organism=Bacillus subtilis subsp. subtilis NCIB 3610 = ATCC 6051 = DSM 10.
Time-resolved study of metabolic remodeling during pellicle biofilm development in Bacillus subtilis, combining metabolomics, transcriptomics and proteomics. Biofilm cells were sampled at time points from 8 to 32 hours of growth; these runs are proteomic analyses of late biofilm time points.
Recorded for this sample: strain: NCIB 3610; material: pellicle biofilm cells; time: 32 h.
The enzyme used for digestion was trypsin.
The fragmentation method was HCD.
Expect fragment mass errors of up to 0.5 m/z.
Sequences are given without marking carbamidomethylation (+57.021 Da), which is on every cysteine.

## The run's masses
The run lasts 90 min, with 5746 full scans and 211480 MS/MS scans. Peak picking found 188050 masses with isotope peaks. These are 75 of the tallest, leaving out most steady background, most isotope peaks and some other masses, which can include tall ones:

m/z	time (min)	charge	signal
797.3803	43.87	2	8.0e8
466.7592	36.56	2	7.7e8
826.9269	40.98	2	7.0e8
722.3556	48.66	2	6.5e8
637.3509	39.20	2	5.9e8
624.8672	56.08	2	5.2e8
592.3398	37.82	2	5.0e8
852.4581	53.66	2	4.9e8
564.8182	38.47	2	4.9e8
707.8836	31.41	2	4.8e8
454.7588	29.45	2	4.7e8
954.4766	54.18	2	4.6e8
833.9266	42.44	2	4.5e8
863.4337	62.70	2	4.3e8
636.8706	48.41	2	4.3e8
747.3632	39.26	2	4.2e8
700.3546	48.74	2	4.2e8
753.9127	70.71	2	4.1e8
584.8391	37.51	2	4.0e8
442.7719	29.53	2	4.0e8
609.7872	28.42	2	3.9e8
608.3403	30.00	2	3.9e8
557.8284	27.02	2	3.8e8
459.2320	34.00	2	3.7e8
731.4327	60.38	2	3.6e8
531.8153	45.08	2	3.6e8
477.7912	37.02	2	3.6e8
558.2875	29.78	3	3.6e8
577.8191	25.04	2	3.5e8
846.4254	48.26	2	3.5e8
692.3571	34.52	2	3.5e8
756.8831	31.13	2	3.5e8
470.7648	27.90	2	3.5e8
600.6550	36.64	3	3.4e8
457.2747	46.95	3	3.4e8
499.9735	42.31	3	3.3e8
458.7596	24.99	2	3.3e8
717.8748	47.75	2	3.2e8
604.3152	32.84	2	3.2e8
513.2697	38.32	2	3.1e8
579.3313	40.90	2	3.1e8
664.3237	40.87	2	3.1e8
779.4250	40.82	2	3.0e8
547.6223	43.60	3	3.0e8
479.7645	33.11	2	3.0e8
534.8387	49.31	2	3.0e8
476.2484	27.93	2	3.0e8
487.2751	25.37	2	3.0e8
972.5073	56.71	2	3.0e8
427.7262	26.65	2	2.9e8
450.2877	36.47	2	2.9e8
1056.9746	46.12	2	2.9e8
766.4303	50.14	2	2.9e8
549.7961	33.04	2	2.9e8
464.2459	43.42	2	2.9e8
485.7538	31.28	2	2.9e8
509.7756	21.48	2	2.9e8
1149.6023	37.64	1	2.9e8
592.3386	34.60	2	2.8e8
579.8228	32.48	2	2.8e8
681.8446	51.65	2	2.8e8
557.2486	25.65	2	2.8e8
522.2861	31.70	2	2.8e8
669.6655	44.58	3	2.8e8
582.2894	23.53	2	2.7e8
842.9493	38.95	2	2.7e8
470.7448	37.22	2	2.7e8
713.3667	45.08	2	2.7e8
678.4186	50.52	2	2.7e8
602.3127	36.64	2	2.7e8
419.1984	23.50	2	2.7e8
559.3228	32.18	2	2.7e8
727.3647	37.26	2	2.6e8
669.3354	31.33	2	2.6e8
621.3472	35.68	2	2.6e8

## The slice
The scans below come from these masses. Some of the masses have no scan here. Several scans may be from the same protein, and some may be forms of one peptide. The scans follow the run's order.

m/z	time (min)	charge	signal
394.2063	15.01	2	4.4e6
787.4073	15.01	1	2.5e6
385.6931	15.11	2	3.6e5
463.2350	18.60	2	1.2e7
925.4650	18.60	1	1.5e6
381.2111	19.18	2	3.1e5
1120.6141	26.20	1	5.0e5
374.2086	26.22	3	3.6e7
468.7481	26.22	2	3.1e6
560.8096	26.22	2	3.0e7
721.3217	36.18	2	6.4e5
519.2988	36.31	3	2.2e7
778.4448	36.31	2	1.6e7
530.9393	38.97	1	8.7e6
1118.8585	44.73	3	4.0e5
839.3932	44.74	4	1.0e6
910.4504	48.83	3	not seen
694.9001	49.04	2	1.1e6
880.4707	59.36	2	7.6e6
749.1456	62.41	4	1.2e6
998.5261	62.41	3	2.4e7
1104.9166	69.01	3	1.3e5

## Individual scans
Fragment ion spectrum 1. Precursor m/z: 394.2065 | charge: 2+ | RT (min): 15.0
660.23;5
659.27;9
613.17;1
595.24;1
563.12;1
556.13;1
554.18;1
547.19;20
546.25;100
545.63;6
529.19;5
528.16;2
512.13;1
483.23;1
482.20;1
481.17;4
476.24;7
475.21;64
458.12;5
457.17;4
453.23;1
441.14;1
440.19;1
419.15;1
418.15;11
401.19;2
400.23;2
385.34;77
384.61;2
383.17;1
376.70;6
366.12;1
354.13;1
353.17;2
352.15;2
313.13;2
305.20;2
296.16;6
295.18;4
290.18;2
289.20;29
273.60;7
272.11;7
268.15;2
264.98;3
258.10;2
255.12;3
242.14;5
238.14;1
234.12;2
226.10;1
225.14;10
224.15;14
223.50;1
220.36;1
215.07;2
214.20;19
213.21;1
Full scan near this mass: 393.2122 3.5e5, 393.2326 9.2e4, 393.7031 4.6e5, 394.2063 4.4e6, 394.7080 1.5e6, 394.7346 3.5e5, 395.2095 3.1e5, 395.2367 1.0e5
Likeliest peptide: QLAGENR (secure, 99%)
From: ATP synthase subunit delta (atpH, P37811)
Fragment annotation:
289.20 y2
418.15 y3
475.21 y4
546.25 y5
273.60 y5^2+
659.27 y6
242.14 b2
272.11 y2-NH3
400.23 y3-H2O
457.17 y4-H2O
458.12 y4-NH3
528.16 y5-H2O
529.19 y5-NH3
224.15 b2-H2O
295.18 b3-H2O
296.16 b3-NH3
353.17 b4-NH3
481.17 b5-H2O
214.20 a2
385.34 p-H2O^2+
419.15 y3 13C
476.24 y4 13C
547.19 y5 13C
660.23 y6 13C

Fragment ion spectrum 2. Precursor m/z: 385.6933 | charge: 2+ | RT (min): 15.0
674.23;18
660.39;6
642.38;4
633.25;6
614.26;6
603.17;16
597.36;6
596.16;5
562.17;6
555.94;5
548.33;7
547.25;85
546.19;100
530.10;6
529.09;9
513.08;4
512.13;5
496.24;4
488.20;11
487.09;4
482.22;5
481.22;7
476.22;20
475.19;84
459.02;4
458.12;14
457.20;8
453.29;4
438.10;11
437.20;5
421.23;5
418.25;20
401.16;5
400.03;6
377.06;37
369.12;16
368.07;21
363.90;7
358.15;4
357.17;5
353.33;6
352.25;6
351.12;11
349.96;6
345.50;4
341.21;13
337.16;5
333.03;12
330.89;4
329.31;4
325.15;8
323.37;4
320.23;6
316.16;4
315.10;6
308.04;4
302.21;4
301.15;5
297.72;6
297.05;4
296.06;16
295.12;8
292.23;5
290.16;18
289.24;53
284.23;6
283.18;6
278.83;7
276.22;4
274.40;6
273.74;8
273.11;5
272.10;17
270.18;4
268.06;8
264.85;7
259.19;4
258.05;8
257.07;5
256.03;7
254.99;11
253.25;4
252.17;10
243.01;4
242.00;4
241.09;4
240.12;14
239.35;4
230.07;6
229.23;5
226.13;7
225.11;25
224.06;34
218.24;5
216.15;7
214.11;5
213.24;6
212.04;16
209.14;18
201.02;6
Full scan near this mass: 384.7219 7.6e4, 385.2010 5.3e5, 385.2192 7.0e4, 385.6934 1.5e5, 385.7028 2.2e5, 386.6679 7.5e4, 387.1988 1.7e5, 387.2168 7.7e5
Relative to scan 1, the neutral mass is about 17.03 Da lighter. Shared peaks include that scan's y2, y3, y4 and y5.
Likeliest peptide: [Gln->pyro-Glu]-QLAGENR (secure, 99%)
From: ATP synthase subunit delta (atpH, P37811)
Fragment annotation:
289.24 y2
418.25 y3
475.19 y4
546.19 y5
296.06 b3
596.16 b6
272.10 y2-NH3
457.20 y4-H2O
377.06 p-H2O^2+
476.22 y4 13C

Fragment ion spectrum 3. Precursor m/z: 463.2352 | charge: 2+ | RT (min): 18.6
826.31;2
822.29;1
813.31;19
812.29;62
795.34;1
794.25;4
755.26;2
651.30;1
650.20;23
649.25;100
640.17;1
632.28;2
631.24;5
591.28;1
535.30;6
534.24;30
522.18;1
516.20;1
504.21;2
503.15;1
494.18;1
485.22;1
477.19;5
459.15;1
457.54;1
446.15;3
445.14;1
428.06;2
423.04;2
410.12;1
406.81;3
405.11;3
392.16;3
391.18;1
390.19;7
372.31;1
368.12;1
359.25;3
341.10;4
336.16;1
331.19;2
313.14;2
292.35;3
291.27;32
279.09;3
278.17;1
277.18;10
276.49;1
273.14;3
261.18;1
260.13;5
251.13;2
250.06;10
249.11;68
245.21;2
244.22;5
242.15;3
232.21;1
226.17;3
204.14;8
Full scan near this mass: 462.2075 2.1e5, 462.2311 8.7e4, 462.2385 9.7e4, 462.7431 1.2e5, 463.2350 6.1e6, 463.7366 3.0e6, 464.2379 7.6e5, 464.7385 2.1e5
Likeliest peptide: IYDGSVSGK (secure, 99%)
From: ATP synthase subunit delta (atpH, P37811)
Fragment annotation:
204.14 y2
291.27 y3
390.19 y4
477.19 y5
534.24 y6
649.25 y7
812.29 y8
406.81 y8^2+
277.18 b2
392.16 b3
273.14 y3-H2O
631.24 y7-H2O
794.25 y8-H2O
260.13 b2-NH3
249.11 a2
391.18 y4 13C
535.30 y6 13C
650.20 y7 13C
813.31 y8 13C

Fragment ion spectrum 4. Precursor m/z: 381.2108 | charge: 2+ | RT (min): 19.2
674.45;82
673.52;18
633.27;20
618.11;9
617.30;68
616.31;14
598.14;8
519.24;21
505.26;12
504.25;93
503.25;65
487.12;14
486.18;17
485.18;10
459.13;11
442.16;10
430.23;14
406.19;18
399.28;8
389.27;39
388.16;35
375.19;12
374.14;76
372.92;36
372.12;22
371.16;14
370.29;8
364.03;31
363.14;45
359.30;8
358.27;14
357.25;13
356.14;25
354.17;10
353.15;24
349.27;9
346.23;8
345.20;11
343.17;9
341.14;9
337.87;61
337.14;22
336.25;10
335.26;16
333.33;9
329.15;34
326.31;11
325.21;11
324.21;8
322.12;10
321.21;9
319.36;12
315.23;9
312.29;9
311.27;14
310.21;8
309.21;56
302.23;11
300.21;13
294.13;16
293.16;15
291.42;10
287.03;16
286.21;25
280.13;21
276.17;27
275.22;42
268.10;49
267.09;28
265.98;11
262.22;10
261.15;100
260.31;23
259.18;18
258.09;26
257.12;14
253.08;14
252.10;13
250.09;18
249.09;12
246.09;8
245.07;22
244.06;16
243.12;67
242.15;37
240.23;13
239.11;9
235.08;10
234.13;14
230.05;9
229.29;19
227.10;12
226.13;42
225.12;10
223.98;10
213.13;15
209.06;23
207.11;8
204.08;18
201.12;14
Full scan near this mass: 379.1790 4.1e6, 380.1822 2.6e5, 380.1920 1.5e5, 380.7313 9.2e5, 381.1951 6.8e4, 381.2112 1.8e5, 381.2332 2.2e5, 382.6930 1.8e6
Likeliest peptide: SGLDKNK (favoured, 80%)
From: Uncharacterized protein (B4122_4544, A0AAP1E0H2), if the peptide is right
Fragment annotation:
261.15 y2
389.27 y3
504.25 y4
617.30 y5
309.21 y5^2+
674.45 y6
337.87 y6^2+
258.09 b3
243.12 y2-H2O
505.26 y4 13C
618.11 y5 13C

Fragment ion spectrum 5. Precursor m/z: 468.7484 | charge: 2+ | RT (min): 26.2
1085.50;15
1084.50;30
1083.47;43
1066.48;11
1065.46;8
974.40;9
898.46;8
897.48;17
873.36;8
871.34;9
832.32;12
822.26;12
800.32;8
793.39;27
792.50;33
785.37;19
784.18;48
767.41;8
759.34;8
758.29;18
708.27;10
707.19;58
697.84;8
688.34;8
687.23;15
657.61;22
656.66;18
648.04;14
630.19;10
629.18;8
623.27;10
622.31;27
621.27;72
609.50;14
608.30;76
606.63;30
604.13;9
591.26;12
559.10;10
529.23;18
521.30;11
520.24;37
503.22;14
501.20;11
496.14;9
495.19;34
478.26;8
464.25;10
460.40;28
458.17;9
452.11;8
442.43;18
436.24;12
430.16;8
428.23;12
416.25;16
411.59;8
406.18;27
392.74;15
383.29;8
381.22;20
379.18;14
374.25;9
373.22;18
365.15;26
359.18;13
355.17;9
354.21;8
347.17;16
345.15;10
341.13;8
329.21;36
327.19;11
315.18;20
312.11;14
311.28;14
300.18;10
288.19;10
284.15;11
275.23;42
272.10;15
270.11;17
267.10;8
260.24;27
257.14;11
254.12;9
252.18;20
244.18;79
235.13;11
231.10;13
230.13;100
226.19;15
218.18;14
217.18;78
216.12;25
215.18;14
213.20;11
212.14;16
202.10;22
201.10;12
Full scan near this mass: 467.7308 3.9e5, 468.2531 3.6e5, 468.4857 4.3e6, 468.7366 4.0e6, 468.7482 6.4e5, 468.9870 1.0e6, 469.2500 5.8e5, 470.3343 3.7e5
Likeliest peptide: NDVLNHPK (secure, 99%)
From: ATP synthase subunit delta (atpH, P37811)
Fragment annotation:
244.18 y2
381.22 y3
495.19 y4
608.30 y5
707.19 y6
354.21 y6^2+
822.26 y7
230.13 b2
329.21 b3
226.19 y2-H2O
212.14 b2-H2O
312.11 b3-NH3
202.10 a2
496.14 y4 13C
708.27 y6 13C

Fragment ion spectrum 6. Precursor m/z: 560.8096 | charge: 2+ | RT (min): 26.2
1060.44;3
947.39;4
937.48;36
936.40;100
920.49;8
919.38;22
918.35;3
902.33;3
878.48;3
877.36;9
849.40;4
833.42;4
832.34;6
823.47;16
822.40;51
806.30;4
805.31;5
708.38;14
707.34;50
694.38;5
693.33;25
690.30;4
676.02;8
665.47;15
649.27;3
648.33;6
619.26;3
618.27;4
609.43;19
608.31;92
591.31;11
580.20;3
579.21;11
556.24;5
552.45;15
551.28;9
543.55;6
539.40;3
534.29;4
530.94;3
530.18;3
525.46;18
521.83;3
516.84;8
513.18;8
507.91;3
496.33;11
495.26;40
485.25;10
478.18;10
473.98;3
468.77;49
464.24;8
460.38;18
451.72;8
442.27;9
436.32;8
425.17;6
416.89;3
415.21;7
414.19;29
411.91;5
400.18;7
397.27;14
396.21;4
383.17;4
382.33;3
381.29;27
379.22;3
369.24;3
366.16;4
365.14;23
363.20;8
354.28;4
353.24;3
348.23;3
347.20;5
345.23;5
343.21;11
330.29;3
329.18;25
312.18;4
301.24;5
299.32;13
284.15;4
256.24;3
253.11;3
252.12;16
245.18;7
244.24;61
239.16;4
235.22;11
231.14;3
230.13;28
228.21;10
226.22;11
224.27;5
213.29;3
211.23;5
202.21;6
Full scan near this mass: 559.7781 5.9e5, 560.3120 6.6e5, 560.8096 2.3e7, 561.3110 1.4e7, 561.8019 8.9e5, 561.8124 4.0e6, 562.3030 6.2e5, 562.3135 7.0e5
Relative to scan 5, this peptide measures about 184.12 Da heavier. The two peak together, so the shorter may have broken off the longer in the ion source. Recurring here: scan 5's y2, y3, y4, y5, y6 and y7. Shifted by that mass: scan 5's b2 to 414.19 (b4 here), b3 to 513.18 (b5 here).
Likeliest peptide: ALNDVLNHPK (secure, 99%)
From: ATP synthase subunit delta (atpH, P37811)
Fragment annotation:
244.24 y2
381.29 y3
495.26 y4
608.31 y5
707.34 y6
822.40 y7
936.40 y8
468.77 y8^2+
525.46 y9^2+
299.32 b3
414.19 b4
513.18 b5
877.36 b8
226.22 y2-H2O
363.20 y3-H2O
478.18 y4-NH3
591.31 y5-NH3
919.38 y8-NH3
396.21 b4-H2O
397.27 b4-NH3
382.33 y3 13C
415.21 b4 13C
496.33 y4 13C
609.43 y5 13C
708.38 y6 13C
823.47 y7 13C
878.48 b8 13C
920.49 y8-NH3 13C
937.48 y8 13C

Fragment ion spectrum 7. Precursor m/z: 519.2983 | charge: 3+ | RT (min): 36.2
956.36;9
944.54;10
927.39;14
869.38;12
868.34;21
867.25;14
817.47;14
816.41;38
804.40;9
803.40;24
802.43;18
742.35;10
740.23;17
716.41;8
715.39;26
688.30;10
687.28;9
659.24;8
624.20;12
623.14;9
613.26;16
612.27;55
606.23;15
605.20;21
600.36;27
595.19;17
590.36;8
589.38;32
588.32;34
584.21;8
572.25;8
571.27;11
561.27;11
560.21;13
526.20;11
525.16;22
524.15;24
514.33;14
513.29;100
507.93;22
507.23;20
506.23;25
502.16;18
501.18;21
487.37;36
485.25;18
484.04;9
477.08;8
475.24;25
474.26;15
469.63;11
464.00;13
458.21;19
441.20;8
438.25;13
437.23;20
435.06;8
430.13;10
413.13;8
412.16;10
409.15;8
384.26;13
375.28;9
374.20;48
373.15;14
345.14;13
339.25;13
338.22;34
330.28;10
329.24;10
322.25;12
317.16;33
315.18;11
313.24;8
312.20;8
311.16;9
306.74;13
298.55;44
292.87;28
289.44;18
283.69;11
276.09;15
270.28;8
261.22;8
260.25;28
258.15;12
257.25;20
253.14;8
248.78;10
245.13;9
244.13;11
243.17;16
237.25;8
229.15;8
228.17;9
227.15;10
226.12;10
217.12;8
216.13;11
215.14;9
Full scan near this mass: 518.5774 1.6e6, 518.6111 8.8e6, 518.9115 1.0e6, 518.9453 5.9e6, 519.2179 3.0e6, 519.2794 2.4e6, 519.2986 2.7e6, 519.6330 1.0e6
Likeliest peptide: IRNEVQTDLIGGIK (secure, 99%)
From: ATP synthase subunit delta (atpH, P37811)
Fragment annotation:
260.25 y2
317.16 y3
374.20 y4
487.37 y5
600.36 y6
715.39 y7
816.41 y8
944.54 y9
270.28 b2
384.26 b3
257.25 b4^2+
612.27 b5
306.74 b5^2+
956.36 b8
243.17 y2-NH3
253.14 b2-NH3
584.21 a5
375.28 y4 13C
613.26 b5 13C
716.41 y7 13C
817.47 y8 13C

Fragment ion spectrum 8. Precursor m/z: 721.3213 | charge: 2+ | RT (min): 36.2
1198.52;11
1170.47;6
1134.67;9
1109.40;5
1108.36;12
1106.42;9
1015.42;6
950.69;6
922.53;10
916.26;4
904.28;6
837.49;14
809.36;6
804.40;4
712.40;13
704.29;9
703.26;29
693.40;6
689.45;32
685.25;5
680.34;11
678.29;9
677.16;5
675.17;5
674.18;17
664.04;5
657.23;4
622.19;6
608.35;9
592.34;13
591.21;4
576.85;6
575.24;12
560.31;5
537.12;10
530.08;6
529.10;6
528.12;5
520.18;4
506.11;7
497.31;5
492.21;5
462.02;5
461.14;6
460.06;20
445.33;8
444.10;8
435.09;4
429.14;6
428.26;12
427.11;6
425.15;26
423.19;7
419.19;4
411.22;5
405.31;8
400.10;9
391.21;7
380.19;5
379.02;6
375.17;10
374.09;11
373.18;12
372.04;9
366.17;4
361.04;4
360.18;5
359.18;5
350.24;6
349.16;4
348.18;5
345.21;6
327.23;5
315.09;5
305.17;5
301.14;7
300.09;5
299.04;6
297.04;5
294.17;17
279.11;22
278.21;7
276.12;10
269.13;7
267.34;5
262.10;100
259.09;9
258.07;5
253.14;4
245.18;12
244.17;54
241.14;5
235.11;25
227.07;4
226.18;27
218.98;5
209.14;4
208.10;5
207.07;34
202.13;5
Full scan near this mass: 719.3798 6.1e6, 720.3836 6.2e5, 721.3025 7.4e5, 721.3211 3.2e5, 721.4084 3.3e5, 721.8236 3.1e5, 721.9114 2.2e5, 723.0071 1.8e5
Likeliest peptide: SFVGM[Oxidation]DDPAMLDK (secure, 99%)
From: HTH-type transcriptional regulator IolR (iolR, P46337)
Fragment annotation:
262.10 y2
375.17 y3
674.18 y6
904.28 y8
1108.36 y10
678.29 y12^2+
235.11 b2
391.21 b4
244.17 y2-H2O
560.31 y5-NH3
373.18 b4-H2O
520.18 b5-H2O
207.07 a2
712.40 p-H2O^2+
675.17 y6 13C
1109.40 y10 13C

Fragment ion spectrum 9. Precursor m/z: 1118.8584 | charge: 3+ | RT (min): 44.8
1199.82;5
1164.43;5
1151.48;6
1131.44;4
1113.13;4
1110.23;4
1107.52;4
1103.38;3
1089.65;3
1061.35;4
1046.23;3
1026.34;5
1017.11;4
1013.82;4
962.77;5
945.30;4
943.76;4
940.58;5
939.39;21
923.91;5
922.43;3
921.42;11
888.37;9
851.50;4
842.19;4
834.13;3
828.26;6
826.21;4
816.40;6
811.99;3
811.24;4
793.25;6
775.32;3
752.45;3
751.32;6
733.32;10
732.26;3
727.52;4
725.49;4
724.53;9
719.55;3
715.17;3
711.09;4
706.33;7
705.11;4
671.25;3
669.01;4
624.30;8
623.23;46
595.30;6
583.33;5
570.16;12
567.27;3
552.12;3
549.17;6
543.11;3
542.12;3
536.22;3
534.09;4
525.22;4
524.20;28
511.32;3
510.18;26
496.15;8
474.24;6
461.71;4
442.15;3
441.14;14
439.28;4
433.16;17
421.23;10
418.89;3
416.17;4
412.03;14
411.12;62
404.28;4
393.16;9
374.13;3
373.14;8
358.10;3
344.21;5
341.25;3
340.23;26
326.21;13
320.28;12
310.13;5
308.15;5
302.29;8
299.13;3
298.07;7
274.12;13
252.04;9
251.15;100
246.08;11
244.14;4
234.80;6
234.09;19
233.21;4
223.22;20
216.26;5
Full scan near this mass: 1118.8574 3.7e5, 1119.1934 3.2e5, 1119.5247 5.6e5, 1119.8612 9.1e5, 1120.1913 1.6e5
Likeliest peptide: LHCIVTSQPLDDEYTQYCNEHQIGIHLA (secure, 99%)
From: HTH-type transcriptional regulator IolR (iolR, P46337)
Fragment annotation:
340.23 y3
510.18 y5
751.32 y7
888.37 y8
251.15 b2
411.12 b3
524.20 b4
724.53 b6
811.24 b7
939.39 b8
733.32 y7-H2O
393.16 b3-H2O
921.42 b8-H2O
223.22 a2
623.23 y6 or b5
412.03 b3 13C
511.32 y5 13C
525.22 b4 13C
725.49 b6 13C
752.45 y7 13C
940.58 b8 13C

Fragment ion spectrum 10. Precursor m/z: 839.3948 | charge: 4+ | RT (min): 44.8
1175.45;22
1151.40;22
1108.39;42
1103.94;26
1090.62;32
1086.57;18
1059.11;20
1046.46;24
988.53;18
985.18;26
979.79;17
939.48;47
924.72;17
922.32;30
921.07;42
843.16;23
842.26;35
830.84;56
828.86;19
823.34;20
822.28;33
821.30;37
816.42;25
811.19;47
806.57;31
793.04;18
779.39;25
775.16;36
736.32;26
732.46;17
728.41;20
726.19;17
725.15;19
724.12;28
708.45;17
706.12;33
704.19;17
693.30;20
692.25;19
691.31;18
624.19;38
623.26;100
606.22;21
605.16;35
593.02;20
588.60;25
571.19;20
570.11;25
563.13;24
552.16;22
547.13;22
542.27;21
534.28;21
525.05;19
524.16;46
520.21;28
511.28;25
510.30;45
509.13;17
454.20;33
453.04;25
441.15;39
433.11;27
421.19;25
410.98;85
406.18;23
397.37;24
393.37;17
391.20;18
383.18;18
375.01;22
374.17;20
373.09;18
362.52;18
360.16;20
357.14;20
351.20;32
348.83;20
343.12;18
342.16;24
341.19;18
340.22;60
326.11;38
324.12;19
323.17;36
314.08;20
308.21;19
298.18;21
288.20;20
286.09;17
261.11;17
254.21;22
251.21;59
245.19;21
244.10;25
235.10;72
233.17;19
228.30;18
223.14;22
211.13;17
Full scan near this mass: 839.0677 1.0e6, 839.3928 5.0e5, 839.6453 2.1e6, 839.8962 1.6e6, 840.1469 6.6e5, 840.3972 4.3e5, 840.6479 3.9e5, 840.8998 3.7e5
Same neutral mass as scan 9, at another charge and at about the same time. Recurring here: that scan's b2, b3, b4, b7, b8, y3 and y5.
Likeliest peptide: LHCIVTSQPLDDEYTQYCNEHQIGIHLA (secure, 99%)
From: HTH-type transcriptional regulator IolR (iolR, P46337)
Fragment annotation:
340.22 y3
453.04 y4
510.30 y5
842.26 y14^2+
988.53 y16^2+
251.21 b2
410.98 b3
524.16 b4
811.19 b7
406.18 b7^2+
939.48 b8
233.17 b2-H2O
223.14 a2
383.18 a3
623.26 y6 or b5
525.05 b4 13C

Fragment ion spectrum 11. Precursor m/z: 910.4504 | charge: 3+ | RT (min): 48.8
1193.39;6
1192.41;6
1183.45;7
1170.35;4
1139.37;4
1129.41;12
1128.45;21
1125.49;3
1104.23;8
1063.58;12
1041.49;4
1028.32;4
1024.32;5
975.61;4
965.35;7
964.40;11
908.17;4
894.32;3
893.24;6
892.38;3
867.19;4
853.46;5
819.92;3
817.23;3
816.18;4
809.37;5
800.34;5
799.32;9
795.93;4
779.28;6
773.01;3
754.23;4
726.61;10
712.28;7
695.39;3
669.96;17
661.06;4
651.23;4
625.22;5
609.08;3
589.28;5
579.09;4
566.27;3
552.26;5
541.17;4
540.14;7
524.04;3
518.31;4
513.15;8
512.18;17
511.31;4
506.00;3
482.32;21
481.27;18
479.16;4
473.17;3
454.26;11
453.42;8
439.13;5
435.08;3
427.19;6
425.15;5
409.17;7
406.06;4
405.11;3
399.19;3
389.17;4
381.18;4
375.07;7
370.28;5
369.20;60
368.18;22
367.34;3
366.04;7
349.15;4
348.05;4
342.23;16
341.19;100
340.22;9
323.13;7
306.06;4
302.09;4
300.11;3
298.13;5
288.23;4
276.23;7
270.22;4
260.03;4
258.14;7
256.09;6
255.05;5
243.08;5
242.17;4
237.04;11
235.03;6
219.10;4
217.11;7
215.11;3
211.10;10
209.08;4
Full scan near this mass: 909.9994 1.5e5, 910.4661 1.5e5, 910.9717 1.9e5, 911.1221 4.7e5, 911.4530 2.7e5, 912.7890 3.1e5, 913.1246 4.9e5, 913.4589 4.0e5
Likeliest peptide: AFM[Oxidation]SATGTTLTHGLTNSDLLEYEIK (secure, 99%)
From: HTH-type transcriptional regulator IolR (iolR, P46337)
Fragment annotation:
389.17 y3
552.26 y4
341.19 y5^2+
454.26 y7^2+
512.18 y8^2+
219.10 b2
625.22 b6

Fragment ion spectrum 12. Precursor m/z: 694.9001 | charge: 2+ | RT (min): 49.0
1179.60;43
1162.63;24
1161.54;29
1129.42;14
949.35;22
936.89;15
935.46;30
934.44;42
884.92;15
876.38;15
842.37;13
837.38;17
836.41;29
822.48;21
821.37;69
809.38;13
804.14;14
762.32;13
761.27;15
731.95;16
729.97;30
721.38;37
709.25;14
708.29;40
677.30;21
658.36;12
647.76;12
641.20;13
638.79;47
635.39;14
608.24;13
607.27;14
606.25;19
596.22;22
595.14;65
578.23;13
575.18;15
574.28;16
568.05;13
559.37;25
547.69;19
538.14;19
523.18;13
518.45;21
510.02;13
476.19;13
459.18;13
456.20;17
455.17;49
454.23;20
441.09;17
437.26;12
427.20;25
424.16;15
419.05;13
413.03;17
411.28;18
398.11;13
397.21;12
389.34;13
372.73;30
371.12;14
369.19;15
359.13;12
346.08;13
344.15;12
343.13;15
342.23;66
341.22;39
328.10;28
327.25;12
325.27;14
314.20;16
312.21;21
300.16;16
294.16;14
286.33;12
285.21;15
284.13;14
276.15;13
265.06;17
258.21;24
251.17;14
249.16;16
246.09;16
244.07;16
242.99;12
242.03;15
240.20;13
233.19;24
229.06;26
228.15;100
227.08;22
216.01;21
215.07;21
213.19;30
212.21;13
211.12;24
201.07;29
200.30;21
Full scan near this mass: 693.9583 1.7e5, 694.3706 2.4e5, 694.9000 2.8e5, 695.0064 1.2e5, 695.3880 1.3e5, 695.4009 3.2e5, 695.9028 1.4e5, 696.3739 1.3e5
Likeliest peptide: NINLIIIGNNYK (secure, 99%)
From: HTH-type transcriptional regulator IolR (iolR, P46337)
Fragment annotation:
424.16 y3
538.14 y4
595.14 y5
708.29 y6
821.37 y7
411.28 y7^2+
934.44 y8
1161.54 y10
228.15 b2
342.23 b3
455.17 b4
578.23 y5-NH3
211.12 b2-NH3
437.26 b4-H2O
314.20 a3
427.20 a4
456.20 b4 13C
596.22 y5 13C
709.25 y6 13C
822.48 y7 13C
935.46 y8 13C
1162.63 y10 13C

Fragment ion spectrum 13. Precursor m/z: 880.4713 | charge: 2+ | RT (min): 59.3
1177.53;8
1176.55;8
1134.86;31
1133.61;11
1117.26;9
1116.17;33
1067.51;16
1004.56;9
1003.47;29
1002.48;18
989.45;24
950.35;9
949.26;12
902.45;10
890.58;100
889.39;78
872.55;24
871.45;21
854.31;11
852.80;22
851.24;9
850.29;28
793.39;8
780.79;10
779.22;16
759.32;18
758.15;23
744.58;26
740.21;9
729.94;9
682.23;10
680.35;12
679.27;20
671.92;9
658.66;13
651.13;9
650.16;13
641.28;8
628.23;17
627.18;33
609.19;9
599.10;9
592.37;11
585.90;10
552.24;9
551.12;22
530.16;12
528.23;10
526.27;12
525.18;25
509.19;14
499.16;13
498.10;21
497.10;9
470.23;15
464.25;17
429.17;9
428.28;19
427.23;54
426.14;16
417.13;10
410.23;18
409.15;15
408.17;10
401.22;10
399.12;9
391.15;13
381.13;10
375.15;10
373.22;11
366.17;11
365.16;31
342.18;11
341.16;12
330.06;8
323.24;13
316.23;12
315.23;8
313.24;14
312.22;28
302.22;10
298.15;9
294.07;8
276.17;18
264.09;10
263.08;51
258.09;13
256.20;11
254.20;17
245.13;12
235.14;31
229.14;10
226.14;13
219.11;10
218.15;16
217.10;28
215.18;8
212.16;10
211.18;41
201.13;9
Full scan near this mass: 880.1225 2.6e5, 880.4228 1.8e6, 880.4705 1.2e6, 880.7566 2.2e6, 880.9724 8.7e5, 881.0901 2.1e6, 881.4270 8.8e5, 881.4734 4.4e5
Likeliest peptide: PLTDAEMLPLSQVFAK (secure, 99%)
From: ATP synthase subunit delta (atpH, P37811)
Fragment annotation:
365.16 y3
464.25 y4
592.37 y5
679.27 y6
889.39 y8
1002.48 y9
1133.61 y10
211.18 b2
312.22 b3
427.23 b4
498.10 b5
627.18 b6
758.15 b7
294.07 b3-H2O
409.15 b4-H2O
609.19 b6-H2O
740.21 b7-H2O
399.12 a4
470.23 a5
366.17 y3 13C
428.28 b4 13C
628.23 b6 13C

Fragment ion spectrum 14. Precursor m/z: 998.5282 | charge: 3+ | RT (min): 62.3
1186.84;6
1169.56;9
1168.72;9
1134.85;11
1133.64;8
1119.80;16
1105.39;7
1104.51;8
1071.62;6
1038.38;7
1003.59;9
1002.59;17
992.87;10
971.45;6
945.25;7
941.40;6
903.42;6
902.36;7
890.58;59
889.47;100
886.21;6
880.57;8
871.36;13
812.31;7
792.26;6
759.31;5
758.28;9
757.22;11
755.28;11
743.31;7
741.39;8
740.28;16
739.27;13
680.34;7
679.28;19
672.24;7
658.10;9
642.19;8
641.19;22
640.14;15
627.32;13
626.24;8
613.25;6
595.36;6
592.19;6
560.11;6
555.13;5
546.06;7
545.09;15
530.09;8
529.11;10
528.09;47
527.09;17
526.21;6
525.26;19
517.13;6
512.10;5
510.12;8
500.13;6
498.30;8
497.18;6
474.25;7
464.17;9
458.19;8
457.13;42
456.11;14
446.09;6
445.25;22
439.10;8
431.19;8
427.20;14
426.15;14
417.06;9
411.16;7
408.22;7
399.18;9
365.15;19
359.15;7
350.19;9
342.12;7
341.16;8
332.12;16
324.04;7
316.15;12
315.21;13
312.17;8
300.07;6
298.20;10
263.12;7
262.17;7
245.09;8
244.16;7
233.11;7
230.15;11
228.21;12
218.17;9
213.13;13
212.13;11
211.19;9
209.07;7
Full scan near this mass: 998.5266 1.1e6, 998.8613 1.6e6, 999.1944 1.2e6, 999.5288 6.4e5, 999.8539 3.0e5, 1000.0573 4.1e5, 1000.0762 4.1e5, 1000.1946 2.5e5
Compared with scan 13, this peptide measures about 1233.63 Da heavier. Shared peaks include that scan's y3, y4, y6, y8, y9 and y10.
Likeliest peptide: QTEDAIVYSVKPLTDAEMLPLSQVFAK (secure, 99%)
From: ATP synthase subunit delta (atpH, P37811)
Fragment annotation:
218.17 y2
365.15 y3
464.17 y4
679.28 y6
889.47 y8
445.25 y8^2+
1002.59 y9
1133.64 y10
880.57 y16^2+
1168.72 y21^2+
230.15 b2
359.15 b3
474.25 b4
545.09 b5
757.22 b7
212.13 b2-H2O
341.16 b3-H2O
456.11 b4-H2O
457.13 b4-NH3
528.09 b5-NH3
641.19 b6-NH3
739.27 b7-H2O
740.28 b7-NH3
902.36 b8-H2O
517.13 a5
871.36 y16-H2O^2+ or y8-H2O
458.19 b4-NH3 13C
529.11 b5-NH3 13C
546.06 b5 13C
642.19 b6-NH3 13C
680.34 y6 13C
741.39 b7-NH3 13C
890.58 y8 13C
1003.59 y9 13C

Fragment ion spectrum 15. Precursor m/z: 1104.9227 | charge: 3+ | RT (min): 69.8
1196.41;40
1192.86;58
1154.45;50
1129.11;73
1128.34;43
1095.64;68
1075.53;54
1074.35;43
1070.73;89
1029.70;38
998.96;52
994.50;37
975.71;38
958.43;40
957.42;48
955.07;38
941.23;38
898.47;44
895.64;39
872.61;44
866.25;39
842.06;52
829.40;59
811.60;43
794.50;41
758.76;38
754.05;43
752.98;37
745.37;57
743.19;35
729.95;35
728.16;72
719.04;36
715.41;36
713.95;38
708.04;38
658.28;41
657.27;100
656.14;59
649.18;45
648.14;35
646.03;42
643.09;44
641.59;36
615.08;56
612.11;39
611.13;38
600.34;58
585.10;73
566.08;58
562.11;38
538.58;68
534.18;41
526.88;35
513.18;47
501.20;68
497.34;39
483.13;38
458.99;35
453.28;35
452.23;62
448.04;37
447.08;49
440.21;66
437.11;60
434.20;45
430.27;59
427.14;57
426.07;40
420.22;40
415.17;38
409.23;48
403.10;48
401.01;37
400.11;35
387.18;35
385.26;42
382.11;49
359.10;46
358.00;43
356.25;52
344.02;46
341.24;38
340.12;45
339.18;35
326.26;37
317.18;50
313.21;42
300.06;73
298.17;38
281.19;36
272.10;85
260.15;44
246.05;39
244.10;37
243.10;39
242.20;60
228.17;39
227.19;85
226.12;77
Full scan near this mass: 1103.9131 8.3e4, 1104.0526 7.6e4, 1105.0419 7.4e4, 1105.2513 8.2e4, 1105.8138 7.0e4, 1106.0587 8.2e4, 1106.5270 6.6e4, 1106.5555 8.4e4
Likeliest peptide: GNQM[Oxidation]PDDVNALSPQIIIGAQYIQTAGVALGLK picked at isotope +1 (probable, 85%)
From: Pyruvate dehydrogenase E1 component subunit alpha (pdhA, P21881)
Fragment annotation:
260.15 y2
317.18 y3
430.27 y4
501.20 y5
600.34 y6
657.27 y7
829.40 y9
957.42 y10
300.06 b3
447.08 b4
272.10 a3
658.28 y7 13C

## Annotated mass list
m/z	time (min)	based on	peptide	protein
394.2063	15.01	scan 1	QLAGENR	atpH
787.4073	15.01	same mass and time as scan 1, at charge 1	QLAGENR	atpH
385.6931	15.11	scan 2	[Gln->pyro-Glu]-QLAGENR	atpH
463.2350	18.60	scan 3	IYDGSVSGK	atpH
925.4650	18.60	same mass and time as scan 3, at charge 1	IYDGSVSGK	atpH
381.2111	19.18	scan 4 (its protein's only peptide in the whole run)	SGLDKNK (uncertain)	Uncharacterized protein (A0AAP1E0H2), if the peptide is right (rests on one peptide)
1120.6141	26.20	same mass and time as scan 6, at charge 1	ALNDVLNHPK	atpH
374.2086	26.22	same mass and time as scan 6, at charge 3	ALNDVLNHPK	atpH
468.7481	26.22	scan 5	NDVLNHPK	atpH
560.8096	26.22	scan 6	ALNDVLNHPK	atpH
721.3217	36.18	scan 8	SFVGM[Oxidation]DDPAMLDK	iolR
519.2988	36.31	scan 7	IRNEVQTDLIGGIK	atpH
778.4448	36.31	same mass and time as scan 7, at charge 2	IRNEVQTDLIGGIK	atpH
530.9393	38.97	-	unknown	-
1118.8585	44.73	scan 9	LHCIVTSQPLDDEYTQYCNEHQIGIHLA	iolR
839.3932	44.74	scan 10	LHCIVTSQPLDDEYTQYCNEHQIGIHLA	iolR
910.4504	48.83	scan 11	AFM[Oxidation]SATGTTLTHGLTNSDLLEYEIK	iolR
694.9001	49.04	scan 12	NINLIIIGNNYK	iolR
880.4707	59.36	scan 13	PLTDAEMLPLSQVFAK	atpH
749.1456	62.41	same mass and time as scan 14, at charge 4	QTEDAIVYSVKPLTDAEMLPLSQVFAK	atpH
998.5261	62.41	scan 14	QTEDAIVYSVKPLTDAEMLPLSQVFAK	atpH
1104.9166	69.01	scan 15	GNQM[Oxidation]PDDVNALSPQIIIGAQYIQTAGVALGLK picked at isotope +1	pdhA

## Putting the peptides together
- Scans 1, 2, 3, 5, 6, 7, 13 and 14: 7 peptides of ATP synthase subunit delta (atpH, P37811). These scans cover residues 43-52, 105-131, 140-153, 160-168 and 175-181 of its 181 residues.
- Scans 8, 9, 10, 11 and 12: 4 peptides of HTH-type transcriptional regulator IolR (iolR, P46337). These scans cover residues 133-144, 149-161, 167-191 and 224-251 of its 251 residues.